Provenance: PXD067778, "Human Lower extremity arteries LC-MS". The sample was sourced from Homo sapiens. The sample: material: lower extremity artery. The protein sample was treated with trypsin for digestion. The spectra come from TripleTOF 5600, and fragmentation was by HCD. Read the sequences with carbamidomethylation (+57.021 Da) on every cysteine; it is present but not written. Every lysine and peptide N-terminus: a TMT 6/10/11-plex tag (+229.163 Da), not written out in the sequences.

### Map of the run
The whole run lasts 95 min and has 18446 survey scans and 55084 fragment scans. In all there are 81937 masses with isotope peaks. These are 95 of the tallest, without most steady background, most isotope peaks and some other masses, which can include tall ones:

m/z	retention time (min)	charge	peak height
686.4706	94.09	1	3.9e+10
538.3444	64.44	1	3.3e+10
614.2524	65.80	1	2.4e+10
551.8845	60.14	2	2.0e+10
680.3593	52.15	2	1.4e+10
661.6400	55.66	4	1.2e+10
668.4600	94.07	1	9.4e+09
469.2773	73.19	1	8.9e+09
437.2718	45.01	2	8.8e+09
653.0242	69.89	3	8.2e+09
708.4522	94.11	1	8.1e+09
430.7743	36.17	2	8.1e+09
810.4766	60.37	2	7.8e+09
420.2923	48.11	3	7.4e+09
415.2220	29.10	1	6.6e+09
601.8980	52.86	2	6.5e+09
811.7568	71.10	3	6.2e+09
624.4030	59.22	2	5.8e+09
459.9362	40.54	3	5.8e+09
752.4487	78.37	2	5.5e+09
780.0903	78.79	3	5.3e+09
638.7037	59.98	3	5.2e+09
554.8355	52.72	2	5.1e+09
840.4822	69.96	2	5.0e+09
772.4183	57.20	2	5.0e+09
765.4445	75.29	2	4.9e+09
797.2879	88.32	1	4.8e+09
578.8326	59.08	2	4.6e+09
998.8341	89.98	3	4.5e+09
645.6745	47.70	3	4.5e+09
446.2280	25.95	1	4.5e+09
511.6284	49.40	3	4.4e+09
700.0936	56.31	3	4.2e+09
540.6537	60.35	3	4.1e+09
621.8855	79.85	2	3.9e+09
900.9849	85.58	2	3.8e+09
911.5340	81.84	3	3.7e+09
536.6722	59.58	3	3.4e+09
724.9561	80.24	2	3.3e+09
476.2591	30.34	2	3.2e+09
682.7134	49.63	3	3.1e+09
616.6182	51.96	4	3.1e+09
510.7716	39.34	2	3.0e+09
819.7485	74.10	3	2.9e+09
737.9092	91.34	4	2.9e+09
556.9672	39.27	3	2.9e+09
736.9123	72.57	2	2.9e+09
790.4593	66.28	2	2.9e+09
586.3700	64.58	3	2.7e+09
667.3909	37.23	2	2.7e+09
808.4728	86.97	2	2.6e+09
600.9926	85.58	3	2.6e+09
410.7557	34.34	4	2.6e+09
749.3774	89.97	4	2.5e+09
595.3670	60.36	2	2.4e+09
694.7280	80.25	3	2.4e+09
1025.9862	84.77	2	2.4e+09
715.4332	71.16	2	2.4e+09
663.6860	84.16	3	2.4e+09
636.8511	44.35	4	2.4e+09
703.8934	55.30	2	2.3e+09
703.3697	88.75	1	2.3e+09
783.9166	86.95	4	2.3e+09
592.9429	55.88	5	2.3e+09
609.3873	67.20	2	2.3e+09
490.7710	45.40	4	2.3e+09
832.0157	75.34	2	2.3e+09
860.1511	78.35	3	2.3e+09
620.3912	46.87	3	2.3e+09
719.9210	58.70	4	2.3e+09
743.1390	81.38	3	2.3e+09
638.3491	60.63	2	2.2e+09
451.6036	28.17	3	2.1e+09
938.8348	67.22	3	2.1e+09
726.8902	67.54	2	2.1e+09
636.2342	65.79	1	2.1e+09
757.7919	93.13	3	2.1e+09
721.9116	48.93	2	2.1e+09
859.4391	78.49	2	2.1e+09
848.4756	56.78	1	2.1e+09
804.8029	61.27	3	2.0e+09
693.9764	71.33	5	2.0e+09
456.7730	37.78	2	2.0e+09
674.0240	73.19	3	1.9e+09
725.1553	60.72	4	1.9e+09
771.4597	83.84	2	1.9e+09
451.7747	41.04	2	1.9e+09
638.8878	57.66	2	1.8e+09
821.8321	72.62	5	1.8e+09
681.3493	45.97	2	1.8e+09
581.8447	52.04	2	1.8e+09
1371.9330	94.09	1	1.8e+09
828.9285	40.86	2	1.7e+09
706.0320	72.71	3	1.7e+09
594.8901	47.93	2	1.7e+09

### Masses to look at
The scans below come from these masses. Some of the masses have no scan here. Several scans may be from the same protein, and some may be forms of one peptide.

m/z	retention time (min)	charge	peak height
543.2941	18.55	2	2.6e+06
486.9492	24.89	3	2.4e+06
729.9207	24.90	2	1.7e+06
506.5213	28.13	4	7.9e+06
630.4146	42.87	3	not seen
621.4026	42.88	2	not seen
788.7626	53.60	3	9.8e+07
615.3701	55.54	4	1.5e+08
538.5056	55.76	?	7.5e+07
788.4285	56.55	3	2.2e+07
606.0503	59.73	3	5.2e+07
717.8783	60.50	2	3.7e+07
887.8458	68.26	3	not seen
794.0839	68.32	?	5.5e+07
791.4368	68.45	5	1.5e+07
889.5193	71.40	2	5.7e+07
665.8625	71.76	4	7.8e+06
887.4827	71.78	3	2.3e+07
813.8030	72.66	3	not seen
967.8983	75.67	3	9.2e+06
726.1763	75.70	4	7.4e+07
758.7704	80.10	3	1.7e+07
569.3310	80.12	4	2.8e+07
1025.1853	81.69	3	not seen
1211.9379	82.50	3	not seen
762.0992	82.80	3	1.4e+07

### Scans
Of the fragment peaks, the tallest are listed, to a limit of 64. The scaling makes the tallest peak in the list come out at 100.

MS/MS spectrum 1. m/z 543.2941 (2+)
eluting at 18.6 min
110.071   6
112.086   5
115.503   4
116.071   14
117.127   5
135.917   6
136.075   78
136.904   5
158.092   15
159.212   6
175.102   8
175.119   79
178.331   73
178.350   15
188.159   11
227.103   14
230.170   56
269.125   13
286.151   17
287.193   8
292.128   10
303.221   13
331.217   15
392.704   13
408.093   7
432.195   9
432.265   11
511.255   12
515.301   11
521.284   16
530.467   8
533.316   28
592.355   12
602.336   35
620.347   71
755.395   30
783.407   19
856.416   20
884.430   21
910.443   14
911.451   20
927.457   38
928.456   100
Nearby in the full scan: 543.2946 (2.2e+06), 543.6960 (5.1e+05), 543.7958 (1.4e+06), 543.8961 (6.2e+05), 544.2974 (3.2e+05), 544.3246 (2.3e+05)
Possible peptides:
#1 TTTSYQR, 99%
Peaks accounted for: 175.119: y1, 136.075: Imm-Y, 620.347: b4, 230.170: cleaved tag, 602.336: b4-H2O, 533.316: b3, 911.451: b6, 783.407: b5, 286.151: y2-NH3, 331.217: b1, 158.092: y1-NH3, 303.221: a1, 432.265: b2, 515.301: b3-H2O, 292.128: int YQ, 112.086: Imm-R-NH3

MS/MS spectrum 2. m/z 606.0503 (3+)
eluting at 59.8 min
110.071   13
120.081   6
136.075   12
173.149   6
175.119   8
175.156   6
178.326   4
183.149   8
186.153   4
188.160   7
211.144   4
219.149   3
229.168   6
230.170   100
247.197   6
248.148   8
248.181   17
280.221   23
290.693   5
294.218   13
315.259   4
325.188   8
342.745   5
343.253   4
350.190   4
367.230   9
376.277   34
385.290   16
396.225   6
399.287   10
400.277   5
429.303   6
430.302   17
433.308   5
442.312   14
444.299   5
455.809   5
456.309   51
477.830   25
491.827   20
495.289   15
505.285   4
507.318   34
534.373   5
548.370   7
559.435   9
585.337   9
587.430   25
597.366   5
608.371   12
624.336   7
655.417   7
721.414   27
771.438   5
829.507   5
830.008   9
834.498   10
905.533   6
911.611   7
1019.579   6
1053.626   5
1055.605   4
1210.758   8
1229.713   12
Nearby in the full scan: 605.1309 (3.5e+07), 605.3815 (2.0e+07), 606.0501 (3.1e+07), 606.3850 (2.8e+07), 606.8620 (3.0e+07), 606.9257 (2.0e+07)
Possible peptides:
#1 KPLNALDVMK, 99%
Peaks accounted for: 230.170: cleaved tag, 456.309: b4^2, 376.277: y1, 507.318: y2, 721.414: y4, 587.430: b1, 491.827: b5^2, 294.218: b1^2, 1229.713: y9, 834.498: y5, 399.287: b3^2, 559.435: a1, 325.188: int PLN, 1210.758: b7, 911.611: b4, 548.370: b6^2, 624.336: int PLNALD, 655.417: b8^2, 396.225: int PLNA, 905.533: y6, 1019.579: y7, 342.745: b2^2, 597.366: b7-NH3^2

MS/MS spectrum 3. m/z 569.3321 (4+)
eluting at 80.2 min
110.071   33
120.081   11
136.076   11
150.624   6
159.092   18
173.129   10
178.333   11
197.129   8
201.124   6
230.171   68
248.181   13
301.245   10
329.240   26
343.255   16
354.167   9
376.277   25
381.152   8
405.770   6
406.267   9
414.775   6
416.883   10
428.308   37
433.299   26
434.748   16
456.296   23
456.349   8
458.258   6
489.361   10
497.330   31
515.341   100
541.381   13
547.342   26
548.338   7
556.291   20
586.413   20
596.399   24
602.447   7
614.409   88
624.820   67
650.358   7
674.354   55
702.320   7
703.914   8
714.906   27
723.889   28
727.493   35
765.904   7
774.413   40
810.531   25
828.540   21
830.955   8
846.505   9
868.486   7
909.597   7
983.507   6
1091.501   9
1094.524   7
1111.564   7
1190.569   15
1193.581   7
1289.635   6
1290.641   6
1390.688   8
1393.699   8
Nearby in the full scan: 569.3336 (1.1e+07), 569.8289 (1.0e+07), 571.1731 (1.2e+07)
Possible peptides:
#1 VVSVLTVVHQDWLNGK and a sodium ion in place of a proton (+21.982 Da), position not fixed by the fragments, 90%
Peaks accounted for: 515.341: b3, 614.409: b4, 230.171: cleaved tag, 624.820: y8^2, 674.354: y9^2, 774.413: y11^2, 428.308: b2, 727.493: b5, 110.071: Imm-H, 497.330: b3-H2O, 723.889: y10^2, 714.906: b11^2, 547.342: y3, 329.240: b1, 433.299: y2, 810.531: b6-H2O, 376.277: y1, 596.399: b4-H2O, 828.540: b6, 586.413: a4, 556.291: y7^2, 159.092: Imm-W, 301.245: a1, 416.883: y8^3, 173.129: int TV-CO, 846.505: y5, 830.955: y12^2, 909.597: b7-H2O, 1111.564: y7, 765.904: y11-NH3^2, 201.124: int TV, 983.507: y6

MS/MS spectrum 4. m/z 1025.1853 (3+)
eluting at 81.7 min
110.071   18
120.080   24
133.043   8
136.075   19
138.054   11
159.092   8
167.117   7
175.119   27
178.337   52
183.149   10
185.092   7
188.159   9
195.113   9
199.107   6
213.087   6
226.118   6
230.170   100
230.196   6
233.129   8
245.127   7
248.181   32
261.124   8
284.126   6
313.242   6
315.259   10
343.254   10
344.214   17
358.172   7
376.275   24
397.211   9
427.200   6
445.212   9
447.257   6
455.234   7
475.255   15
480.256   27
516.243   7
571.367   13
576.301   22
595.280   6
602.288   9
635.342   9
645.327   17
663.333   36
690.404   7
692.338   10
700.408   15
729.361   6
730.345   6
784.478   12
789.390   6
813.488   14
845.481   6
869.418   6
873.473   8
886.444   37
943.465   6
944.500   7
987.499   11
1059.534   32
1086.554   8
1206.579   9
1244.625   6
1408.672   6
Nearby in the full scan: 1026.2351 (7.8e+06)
Possible peptides:
#1 NMTSPIADFPAPPPYSAVTPPPDAFSR at M+1, 99%
Peaks accounted for: 230.170: cleaved tag, 886.444: y8, 663.333: b4, 1059.534: b8, 175.119: y1, 480.256: y4, 120.080: Imm-F, 576.301: b3, 136.075: Imm-Y, 344.214: b1, 645.327: b4-H2O, 475.255: b2, 987.499: y9, 692.338: y6, 635.342: a4, 195.113: int PP, 397.211: int PIAD, 873.473: b6, 233.129: int PY-CO, 1086.554: y10, 261.124: int PY, 245.127: y2-NH3, 944.500: b7, 185.092: int SP, 167.117: int PP-CO, 516.243: int PPYSA, 447.257: a2, 869.418: y8-NH3, 1244.625: y12, 595.280: y5, 213.087: int PD, 199.107: int TP, 284.126: int PDA, 789.390: y7

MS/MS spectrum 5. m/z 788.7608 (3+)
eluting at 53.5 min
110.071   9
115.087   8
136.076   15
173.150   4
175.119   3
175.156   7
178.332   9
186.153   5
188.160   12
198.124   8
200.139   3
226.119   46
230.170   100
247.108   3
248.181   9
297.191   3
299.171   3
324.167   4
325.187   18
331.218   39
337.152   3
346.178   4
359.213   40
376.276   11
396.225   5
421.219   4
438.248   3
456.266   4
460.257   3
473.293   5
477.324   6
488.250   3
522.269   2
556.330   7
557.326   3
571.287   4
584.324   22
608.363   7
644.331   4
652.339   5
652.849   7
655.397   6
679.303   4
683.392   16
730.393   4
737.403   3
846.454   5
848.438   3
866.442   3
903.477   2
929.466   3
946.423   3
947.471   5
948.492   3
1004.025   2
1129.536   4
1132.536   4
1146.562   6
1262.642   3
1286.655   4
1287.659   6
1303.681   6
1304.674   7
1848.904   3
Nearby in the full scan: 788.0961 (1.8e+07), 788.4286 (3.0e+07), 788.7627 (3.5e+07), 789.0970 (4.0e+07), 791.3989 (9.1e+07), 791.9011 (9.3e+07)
Possible peptides:
#1 EPQVYTLPPSREEMTK at M+1, 90%
Peaks accounted for: 230.170: cleaved tag, 359.213: b1, 331.218: a1, 584.324: b3, 325.187: int PQV, 683.392: b4, 136.076: Imm-Y, 376.276: y1, 1304.674: y9 iso1, 556.330: a3, 608.363: y3, 477.324: y2, 655.397: a4, 1287.659: y9-NH3 iso1, 1303.681: y9, 846.454: b5, 652.339: y9^2, 456.266: b2, 1286.655: y9-NH3, 737.403: y4, 848.438: y5-H2O, 866.442: y5, 488.250: int PQVY, 438.248: b2-H2O

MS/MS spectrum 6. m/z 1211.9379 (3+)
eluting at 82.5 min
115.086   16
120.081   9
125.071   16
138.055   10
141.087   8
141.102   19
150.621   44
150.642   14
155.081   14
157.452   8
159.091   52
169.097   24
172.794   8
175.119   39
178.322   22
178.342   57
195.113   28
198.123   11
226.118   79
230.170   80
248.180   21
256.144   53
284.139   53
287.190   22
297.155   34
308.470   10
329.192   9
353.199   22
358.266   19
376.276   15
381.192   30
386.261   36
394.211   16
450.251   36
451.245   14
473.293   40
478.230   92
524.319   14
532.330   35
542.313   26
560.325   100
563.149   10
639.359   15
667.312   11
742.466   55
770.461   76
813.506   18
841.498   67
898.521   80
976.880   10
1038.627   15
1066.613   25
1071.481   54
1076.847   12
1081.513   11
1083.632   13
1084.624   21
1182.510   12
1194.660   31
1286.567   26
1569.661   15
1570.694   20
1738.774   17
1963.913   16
Possible peptides:
#1 GVSSPIAGPAQPPPWPQPAPWSQPAFYDSSER, 90%
Peaks accounted for: 560.325: b4, 478.230: y4, 898.521: b8, 230.170: cleaved tag, 226.118: int QP, 770.461: b6, 841.498: b7, 742.466: a6, 1071.481: y9, 256.144: int PW-CO, 284.139: int PW, 159.091: Imm-W, 473.293: b3, 175.119: y1, 386.261: b2, 532.330: a4, 297.155: int PAQ, 1194.660: b11, 381.192: int PPW, 195.113: int PP, 542.313: b4-H2O, 1286.567: y11, 1066.613: b10, 169.097: int PA, 287.190: b1, 358.266: a2, 141.102: int PA-CO, 813.506: a7, 394.211: int PAQP, 155.081: int GP, 1182.510: y10-NH3, 198.123: int QP-CO, 120.081: Imm-F

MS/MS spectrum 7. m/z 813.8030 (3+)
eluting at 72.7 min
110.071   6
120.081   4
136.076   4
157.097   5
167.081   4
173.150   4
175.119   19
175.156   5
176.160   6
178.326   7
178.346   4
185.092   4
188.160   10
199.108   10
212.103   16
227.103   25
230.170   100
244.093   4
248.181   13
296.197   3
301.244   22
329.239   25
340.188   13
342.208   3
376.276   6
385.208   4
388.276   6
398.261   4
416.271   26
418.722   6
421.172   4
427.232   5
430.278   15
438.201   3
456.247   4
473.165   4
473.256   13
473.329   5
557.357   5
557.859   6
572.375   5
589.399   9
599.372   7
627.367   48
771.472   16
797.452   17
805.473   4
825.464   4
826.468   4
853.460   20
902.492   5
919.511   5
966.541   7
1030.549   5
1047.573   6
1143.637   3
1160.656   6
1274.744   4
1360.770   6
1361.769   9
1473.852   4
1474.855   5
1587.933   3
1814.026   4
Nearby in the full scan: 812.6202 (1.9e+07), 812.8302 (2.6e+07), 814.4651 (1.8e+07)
Possible peptides:
#1 VSPNPELLSLLQNSEGKR, 99%
Peaks accounted for: 230.170: cleaved tag, 627.367: b4, 416.271: b2, 329.239: b1, 301.244: a1, 853.460: b6, 175.119: y1, 340.188: int PEL, 589.399: y3, 1361.769: y10 iso1, 599.372: a4, 966.541: b7, 388.276: a2, 1360.770: y10, 1160.656: y8, 1047.573: y7, 1474.855: y11 iso1, 572.375: y3-NH3, 1030.549: y7-NH3, 902.492: y6-NH3, 919.511: y6, 398.261: b2-H2O, 826.468: a6 iso1, 1473.852: y11, 825.464: a6, 805.473: y5, 438.201: int PNPE, 1143.637: y8-NH3

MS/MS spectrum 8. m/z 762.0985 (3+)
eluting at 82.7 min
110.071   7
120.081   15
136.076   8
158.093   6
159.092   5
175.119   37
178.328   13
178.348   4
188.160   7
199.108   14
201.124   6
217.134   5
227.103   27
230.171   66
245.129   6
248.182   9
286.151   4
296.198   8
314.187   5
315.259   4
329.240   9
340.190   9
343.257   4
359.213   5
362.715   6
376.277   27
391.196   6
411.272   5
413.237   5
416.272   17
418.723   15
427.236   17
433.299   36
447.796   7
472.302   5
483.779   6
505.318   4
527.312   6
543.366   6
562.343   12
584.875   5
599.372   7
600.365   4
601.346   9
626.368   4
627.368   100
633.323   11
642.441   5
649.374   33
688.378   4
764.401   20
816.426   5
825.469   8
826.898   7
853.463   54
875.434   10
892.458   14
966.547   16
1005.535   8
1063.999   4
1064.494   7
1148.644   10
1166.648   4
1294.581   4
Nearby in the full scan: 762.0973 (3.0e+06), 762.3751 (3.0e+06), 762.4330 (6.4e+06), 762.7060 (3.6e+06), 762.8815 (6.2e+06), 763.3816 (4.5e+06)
Compared with scan 7, this peptide measures about 155.11 Da lighter. The peaks in common include scan 7's b1, b2, b4, b6 and b7. Shifted by that mass: that scan's y6 to 764.401 (y5 here), y7 to 892.458 (y6 here).
Possible peptides:
#1 VSPNPELLSLLQN[Deamidated]SEGK, 99%
Peaks accounted for: 627.368: b4, 230.171: cleaved tag, 853.463: b6, 433.299: y2, 649.374: y4, 227.103: int PE, 376.277: y1, 764.401: y5, 416.272: b2, 966.547: b7, 199.108: int PE-CO, 892.458: y6, 562.343: y3, 875.434: y6-NH3, 340.190: int PEL, 329.240: b1, 825.469: a6, 599.372: a4, 201.124: int LS

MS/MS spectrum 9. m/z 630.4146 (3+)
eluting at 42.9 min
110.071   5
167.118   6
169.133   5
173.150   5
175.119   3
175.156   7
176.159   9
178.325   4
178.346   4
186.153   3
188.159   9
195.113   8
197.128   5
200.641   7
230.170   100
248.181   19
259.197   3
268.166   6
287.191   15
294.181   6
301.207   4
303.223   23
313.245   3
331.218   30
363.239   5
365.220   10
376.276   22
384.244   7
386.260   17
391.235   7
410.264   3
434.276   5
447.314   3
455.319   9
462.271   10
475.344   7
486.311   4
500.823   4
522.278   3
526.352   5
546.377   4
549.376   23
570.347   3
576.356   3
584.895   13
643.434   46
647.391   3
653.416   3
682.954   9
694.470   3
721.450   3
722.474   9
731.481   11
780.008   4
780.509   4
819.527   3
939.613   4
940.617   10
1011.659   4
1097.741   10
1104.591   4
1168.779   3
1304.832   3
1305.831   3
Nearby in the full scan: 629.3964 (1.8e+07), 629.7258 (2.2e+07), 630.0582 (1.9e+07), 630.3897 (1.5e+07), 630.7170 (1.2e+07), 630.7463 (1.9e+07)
Possible peptides:
#1 TPPPVAPKPAVK, 99%
Peaks accounted for: 230.170: cleaved tag, 643.434: y4, 331.218: b1, 549.376: y6^2, 303.223: a1, 376.276: y1, 584.895: y7^2, 731.481: y10^2, 1097.741: y6, 365.220: int PPVA, 462.271: int PPPVA, 682.954: y9^2, 722.474: int PVAPK, 391.235: int PPPV, 475.344: y2, 294.181: int PPV, 268.166: int PVA, 526.352: int APK, 780.509: y11^2 iso1, 780.008: y11^2, 546.377: y3, 1168.779: y7, 819.527: int PPVAPK, 721.450: b5, 410.264: b2-H2O

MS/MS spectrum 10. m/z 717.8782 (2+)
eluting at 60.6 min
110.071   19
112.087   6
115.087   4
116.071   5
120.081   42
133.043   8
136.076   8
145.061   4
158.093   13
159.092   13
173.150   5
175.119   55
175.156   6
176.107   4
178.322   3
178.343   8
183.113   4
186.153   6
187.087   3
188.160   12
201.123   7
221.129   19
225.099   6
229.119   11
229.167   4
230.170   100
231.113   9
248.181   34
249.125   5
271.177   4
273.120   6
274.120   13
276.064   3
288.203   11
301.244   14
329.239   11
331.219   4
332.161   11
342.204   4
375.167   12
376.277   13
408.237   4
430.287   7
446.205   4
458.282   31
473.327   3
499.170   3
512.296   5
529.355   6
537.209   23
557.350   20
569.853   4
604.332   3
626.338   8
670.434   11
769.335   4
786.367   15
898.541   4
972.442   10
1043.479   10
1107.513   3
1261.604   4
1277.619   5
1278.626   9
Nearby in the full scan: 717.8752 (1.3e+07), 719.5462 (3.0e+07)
Possible peptides:
#1 VEVILDCSDR, 99%
Peaks accounted for: 230.170: cleaved tag, 175.119: y1, 458.282: b2, 537.209: y4, 557.350: b3, 301.244: a1, 158.093: y1-NH3, 329.239: b1, 670.434: b4, 133.043: Imm-C(cam), 430.287: a2, 273.120: y2-NH3, 529.355: a3, 112.087: Imm-R-NH3, 898.541: b6, 342.204: int EVI

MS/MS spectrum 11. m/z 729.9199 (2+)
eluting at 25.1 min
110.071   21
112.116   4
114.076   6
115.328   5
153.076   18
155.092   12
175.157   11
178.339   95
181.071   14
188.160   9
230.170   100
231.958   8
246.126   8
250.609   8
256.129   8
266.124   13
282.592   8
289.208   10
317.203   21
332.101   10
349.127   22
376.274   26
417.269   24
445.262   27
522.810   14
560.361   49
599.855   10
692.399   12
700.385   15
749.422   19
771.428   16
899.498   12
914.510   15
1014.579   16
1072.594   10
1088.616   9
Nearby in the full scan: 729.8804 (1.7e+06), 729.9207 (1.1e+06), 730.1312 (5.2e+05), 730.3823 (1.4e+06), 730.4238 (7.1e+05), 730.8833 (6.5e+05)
Possible peptides:
#1 SQPSAAQPSK, 99%
Peaks accounted for: 230.170: cleaved tag, 560.361: y3, 445.262: b2, 376.274: y1, 417.269: a2, 317.203: b1, 1014.579: y8, 771.428: b6, 700.385: b5, 289.208: a1, 256.129: int PSA

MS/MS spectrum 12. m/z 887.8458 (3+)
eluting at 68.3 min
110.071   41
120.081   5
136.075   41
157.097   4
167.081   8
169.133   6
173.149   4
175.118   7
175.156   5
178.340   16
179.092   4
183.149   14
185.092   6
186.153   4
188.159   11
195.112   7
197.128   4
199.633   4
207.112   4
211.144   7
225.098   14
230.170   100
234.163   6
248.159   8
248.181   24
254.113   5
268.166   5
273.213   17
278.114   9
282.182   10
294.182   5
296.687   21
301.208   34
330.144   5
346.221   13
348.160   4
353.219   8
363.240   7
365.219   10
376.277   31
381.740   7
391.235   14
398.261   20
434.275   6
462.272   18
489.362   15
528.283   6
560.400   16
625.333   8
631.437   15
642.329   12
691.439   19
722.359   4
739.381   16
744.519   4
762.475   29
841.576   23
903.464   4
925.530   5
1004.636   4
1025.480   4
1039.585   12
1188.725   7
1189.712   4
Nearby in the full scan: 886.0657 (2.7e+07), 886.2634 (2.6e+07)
Possible peptides:
#1 APPPVAYNPIHSPSYPLAALK, 99%
Peaks accounted for: 230.170: cleaved tag, 136.075: Imm-Y, 110.071: Imm-H, 301.208: b1, 376.277: y1, 762.475: b6, 841.576: y6, 398.261: b2, 691.439: b5, 462.272: int PPPVA, 273.213: a1, 560.400: y3, 631.437: y4, 489.362: y2, 183.149: int PI-CO, 225.098: int HS, 391.235: int PPPV, 1039.585: b8, 642.329: int PPVAYN, 282.182: int PLA, 365.219: int PPVA, 278.114: int YN, 353.219: int PLAA, 625.333: int PPPVAY, 167.081: int SP-H2O, 195.112: int PP, 1188.725: y9, 211.144: int PI, 169.133: int PV-CO, 528.283: int PPVAY, 185.092: int SP, 268.166: int PVA, 925.530: b7, 294.182: int PPV, 330.144: int PSY-H2O, 348.160: int PSY, 197.128: int PV, 744.519: y5, 157.097: int SP-CO, 1004.636: y7

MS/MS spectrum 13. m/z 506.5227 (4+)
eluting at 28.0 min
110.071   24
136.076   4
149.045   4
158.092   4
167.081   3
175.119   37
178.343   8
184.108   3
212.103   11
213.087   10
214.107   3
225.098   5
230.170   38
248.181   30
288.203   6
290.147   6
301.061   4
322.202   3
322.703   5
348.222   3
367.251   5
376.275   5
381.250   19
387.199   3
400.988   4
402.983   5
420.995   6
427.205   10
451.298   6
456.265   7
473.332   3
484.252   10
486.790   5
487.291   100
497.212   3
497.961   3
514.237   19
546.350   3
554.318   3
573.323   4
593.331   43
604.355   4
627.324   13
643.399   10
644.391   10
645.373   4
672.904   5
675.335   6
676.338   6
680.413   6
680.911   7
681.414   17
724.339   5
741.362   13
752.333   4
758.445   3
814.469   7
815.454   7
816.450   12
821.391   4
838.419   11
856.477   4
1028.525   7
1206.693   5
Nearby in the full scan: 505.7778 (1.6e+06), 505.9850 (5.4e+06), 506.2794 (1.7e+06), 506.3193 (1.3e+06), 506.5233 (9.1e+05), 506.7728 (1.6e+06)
Possible peptides:
#1 SKSPDPDPNLSHDR, 99%
Peaks accounted for: 487.291: b5^2, 593.331: b7^2, 230.170: cleaved tag, 175.119: y1, 110.071: Imm-H, 514.237: y4, 381.250: b3^2, 627.324: y5, 741.362: y6, 838.419: y7, 212.103: int PN, 213.087: int PD, 427.205: y3, 290.147: y2, 225.098: int SH, 724.339: y6-NH3, 821.391: y7-NH3, 158.092: y1-NH3, 214.107: y3^2, 497.212: y4-NH3, 184.108: int PN-CO

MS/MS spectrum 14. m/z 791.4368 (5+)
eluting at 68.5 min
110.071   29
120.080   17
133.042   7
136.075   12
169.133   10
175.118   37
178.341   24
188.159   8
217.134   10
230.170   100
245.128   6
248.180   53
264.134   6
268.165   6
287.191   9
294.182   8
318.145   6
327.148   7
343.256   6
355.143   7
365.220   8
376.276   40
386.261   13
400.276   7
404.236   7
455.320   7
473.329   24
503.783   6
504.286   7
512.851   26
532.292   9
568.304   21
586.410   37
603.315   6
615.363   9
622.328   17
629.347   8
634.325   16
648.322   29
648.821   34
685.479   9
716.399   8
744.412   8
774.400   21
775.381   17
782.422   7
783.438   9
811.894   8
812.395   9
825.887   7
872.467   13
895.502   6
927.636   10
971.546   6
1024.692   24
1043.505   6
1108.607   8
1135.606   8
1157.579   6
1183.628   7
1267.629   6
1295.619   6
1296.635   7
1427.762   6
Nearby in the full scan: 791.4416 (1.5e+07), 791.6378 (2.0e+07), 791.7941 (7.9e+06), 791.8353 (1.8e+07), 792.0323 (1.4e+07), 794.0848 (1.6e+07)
Possible peptides:
#1 KCCVECPPCPAPPVAGPSVFLFPPKPK, 90%
Peaks accounted for: 230.170: cleaved tag, 376.276: y1, 648.821: b6^2 iso1, 648.322: b6^2, 512.851: y5^2, 1024.692: y5, 473.329: y2, 568.304: b5^2, 120.080: Imm-F, 927.636: y4, 294.182: int PPV, 1135.606: b5, 365.220: int APPV, 455.320: y2-H2O, 133.042: Imm-C(cam), 355.143: int CPP, 504.286: b4^2 iso1, 503.783: b4^2, 268.165: int PVA

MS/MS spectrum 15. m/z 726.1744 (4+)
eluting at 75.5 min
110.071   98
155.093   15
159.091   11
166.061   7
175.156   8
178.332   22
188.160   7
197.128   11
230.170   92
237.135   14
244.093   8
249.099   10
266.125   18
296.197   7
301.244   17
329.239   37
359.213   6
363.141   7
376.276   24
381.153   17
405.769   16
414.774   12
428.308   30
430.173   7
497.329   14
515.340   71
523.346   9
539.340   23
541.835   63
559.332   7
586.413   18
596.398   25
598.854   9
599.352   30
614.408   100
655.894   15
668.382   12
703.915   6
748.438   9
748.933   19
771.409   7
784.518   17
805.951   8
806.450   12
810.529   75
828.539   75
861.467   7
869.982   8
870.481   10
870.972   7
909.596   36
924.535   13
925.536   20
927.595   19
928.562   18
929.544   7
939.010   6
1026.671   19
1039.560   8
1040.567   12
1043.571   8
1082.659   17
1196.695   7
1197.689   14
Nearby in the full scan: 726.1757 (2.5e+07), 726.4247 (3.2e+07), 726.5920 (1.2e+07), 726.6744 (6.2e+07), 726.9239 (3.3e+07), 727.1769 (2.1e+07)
Against scan 3, this peptide measures about 627.37 Da heavier. Recurring here: that scan's b1, b2, b3, b4, b6 and y1. Shifted by that mass, divided by the ion's charge: scan 3's y7^2 to 869.982 (y10^2 here).
Possible peptides:
#1 VVSVLTVVHQDWLNGKEYK, 99%
Peaks accounted for: 614.408: b4, 110.071: Imm-H, 230.170: cleaved tag, 828.539: b6, 810.529: b6-H2O, 515.340: b3, 541.835: y5^2, 329.239: b1, 909.596: b7-H2O, 428.308: b2, 596.398: b4-H2O, 376.276: y1, 539.340: y2, 1026.671: b8, 586.413: a4, 266.125: int HQ, 301.244: a1, 1082.659: y5, 381.153: int HQD, 497.329: b3-H2O, 237.135: int VH, 806.450: y9^2 iso1, 668.382: y3, 159.091: Imm-W, 870.481: y10^2 iso1, 598.854: y6^2, 748.438: y8^2, 869.982: y10^2, 805.951: y9^2, 244.093: int QD, 861.467: y10-NH3^2, 1196.695: y6, 430.173: int QDW, 703.915: b11^2

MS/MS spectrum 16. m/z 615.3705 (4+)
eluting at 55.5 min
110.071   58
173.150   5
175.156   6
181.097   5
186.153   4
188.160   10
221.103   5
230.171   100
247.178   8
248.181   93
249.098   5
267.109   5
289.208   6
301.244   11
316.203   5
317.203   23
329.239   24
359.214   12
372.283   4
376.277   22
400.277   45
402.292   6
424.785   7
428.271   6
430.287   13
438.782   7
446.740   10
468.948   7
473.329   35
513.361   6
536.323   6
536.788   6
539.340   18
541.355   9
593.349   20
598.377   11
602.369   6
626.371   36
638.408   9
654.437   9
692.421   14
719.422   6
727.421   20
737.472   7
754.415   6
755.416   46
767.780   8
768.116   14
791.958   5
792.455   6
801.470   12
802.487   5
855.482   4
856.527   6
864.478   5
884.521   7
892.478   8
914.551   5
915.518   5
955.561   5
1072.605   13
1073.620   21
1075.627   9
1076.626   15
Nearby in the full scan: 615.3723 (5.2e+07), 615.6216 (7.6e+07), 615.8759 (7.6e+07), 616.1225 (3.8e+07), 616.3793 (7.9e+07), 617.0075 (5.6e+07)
Possible peptides:
#1 STTKPMFTFKEPK, 90%
Peaks accounted for: 230.171: cleaved tag, 473.329: y2, 317.203: b1, 376.277: y1, 438.782: b4^2, 602.369: y3, 536.323: y12^4, 289.208: a1, 792.455: y9^2 iso1, 791.958: y9^2

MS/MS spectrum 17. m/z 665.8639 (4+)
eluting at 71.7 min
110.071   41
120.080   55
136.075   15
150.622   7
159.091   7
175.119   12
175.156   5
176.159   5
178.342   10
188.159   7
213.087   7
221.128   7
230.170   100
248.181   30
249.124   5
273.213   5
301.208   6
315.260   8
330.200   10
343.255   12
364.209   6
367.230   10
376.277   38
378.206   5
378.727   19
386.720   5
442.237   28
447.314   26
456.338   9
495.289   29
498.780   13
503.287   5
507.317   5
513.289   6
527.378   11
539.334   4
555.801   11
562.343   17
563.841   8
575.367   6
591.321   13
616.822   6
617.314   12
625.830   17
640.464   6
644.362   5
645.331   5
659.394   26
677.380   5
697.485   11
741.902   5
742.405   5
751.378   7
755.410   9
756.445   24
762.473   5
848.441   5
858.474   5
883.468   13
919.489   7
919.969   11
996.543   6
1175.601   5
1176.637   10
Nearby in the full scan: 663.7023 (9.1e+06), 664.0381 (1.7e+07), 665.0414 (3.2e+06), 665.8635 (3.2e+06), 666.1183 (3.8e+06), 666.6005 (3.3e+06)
Possible peptides:
#1 HQPYQLNASLFTFQPPDAK, 99%
Peaks accounted for: 230.170: cleaved tag, 120.080: Imm-F, 110.071: Imm-H, 376.277: y1, 495.289: b2, 442.237: b5^2, 447.314: y2, 659.394: y4, 756.445: y5, 378.727: y5^2, 625.830: b9-H2O^2, 562.343: y3, 136.075: Imm-Y, 498.780: b6^2, 591.321: b8^2, 883.468: b5, 555.801: b7^2, 330.200: y4^2, 367.230: b1, 755.410: b4, 213.087: int PD, 221.128: int FT-CO, 996.543: b6, 378.206: b4^2, 249.124: int FT

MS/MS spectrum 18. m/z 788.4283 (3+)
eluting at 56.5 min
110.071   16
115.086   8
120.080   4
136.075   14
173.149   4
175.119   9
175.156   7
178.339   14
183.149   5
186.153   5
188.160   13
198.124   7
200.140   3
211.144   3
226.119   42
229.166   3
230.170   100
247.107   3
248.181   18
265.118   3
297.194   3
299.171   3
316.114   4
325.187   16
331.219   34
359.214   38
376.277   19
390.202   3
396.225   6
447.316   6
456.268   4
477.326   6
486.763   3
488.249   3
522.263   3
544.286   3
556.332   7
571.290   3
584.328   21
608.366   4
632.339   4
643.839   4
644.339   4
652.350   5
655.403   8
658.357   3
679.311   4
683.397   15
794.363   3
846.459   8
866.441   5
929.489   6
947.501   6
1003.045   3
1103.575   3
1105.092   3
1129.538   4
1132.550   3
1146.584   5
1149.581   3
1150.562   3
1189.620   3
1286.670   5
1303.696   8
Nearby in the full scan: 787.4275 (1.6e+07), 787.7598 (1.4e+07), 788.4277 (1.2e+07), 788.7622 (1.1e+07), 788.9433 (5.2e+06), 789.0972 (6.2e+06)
Possible peptides:
#1 EPQVYTLPPSREEMTK, 99%
Peaks accounted for: 230.170: cleaved tag, 359.214: b1, 331.219: a1, 584.328: b3, 376.277: y1, 325.187: int PQV, 683.397: b4, 136.075: Imm-Y, 655.403: a4, 846.459: b5, 1303.696: y9, 556.332: a3, 477.326: y2, 947.501: b6, 929.489: b6-H2O, 1286.670: y9-NH3, 652.350: y9^2, 866.441: y5, 608.366: y3, 644.339: y9-NH3^2 iso1, 456.268: b2, 643.839: y9-NH3^2, 1189.620: y8-NH3, 488.249: int PQVY, 1003.045: y15^2

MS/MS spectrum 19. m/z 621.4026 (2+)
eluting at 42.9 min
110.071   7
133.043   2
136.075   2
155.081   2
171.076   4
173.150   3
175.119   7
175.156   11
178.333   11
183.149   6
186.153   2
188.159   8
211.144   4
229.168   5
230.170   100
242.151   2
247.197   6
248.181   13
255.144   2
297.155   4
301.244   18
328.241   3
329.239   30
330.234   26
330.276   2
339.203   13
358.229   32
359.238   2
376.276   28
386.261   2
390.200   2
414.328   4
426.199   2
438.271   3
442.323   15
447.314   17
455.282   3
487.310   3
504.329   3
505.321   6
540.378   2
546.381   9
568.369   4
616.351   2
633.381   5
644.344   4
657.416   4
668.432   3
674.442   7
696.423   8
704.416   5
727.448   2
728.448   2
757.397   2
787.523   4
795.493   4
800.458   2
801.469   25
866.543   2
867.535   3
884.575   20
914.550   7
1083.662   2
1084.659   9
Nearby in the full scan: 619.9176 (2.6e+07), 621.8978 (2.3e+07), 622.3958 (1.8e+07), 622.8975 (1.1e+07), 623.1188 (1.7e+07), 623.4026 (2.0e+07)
Possible peptides:
#1 QPLQVAK, 99%
Peaks accounted for: 230.170: cleaved tag, 358.229: b1, 376.276: y1, 330.234: a1, 884.575: y6, 447.314: y2, 339.203: int PLQ, 546.381: y3, 696.423: b4, 674.442: y4, 787.523: y5, 657.416: y4-NH3, 795.493: b5, 568.369: b3, 668.432: a4, 438.271: int PLQV, 455.282: b2
Another precursor seems to contribute: VLPAQEK, 2+, precursor 621.90. Ions: 442.323: b2, 505.321: y2, 633.381: y3, 704.416: y4, 801.469: y5, 914.550: y6

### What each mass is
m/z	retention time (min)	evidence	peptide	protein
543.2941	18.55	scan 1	TTTSYQR	SYNPO2
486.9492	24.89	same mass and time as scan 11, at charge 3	SQPSAAQPSK	SYNPO2
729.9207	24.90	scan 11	SQPSAAQPSK	SYNPO2
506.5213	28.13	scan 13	SKSPDPDPNLSHDR	SYNPO2
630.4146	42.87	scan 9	TPPPVAPKPAVK	SYNPO2
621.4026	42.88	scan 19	QPLQVAK	SYNPO2
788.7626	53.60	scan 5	EPQVYTLPPSREEMTK at M+1	IGHG2 (or a close relative)
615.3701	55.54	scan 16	STTKPMFTFKEPK	SYNPO2
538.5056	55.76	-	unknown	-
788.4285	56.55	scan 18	EPQVYTLPPSREEMTK	IGHG2 (or a close relative)
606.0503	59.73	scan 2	KPLNALDVMK	SYNPO2
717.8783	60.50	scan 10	VEVILDCSDR	SYNPO2
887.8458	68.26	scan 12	APPPVAYNPIHSPSYPLAALK	SYNPO2
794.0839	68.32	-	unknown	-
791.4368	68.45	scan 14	KCCVECPPCPAPPVAGPSVFLFPPKPK	IGHG2
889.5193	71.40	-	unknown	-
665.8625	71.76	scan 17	HQPYQLNASLFTFQPPDAK	SYNPO2
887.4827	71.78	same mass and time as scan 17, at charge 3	HQPYQLNASLFTFQPPDAK	SYNPO2
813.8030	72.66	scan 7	VSPNPELLSLLQNSEGKR	SYNPO2
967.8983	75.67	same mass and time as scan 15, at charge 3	VVSVLTVVHQDWLNGKEYK	IGHG2
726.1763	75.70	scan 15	VVSVLTVVHQDWLNGKEYK	IGHG2
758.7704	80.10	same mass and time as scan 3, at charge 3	VVSVLTVVHQDWLNGK with a sodium ion in place of a proton (+21.982 Da) (unlocalised)	IGHG2
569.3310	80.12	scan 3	VVSVLTVVHQDWLNGK with a sodium ion in place of a proton (+21.982 Da) (unlocalised)	IGHG2
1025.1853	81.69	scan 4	NMTSPIADFPAPPPYSAVTPPPDAFSR at M+1	SYNPO2
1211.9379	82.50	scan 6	GVSSPIAGPAQPPPWPQPAPWSQPAFYDSSER	SYNPO2
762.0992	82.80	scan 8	VSPNPELLSLLQN[Deamidated]SEGK	SYNPO2

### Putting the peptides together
- Scans 1, 2, 4, 6, 7, 8, 9, 10, 11, 12, 13, 16, 17 and 19: 14 peptides of Synaptopodin-2 (SYNPO2, Q9UMS6). These scans cover residues 29-35, 224-237, 284-293, 532-538, 608-666, 691-721, 755-766, 919-949 and 957-985 of its 1093 residues.
- Scans 3, 5, 14, 15 and 18: 4 peptides of Immunoglobulin heavy constant gamma 2 (IGHG2, P01859). These scans cover residues 101-127, 181-199 and 224-239 of its 395 residues. 1 of the peptides could also come from a close relative.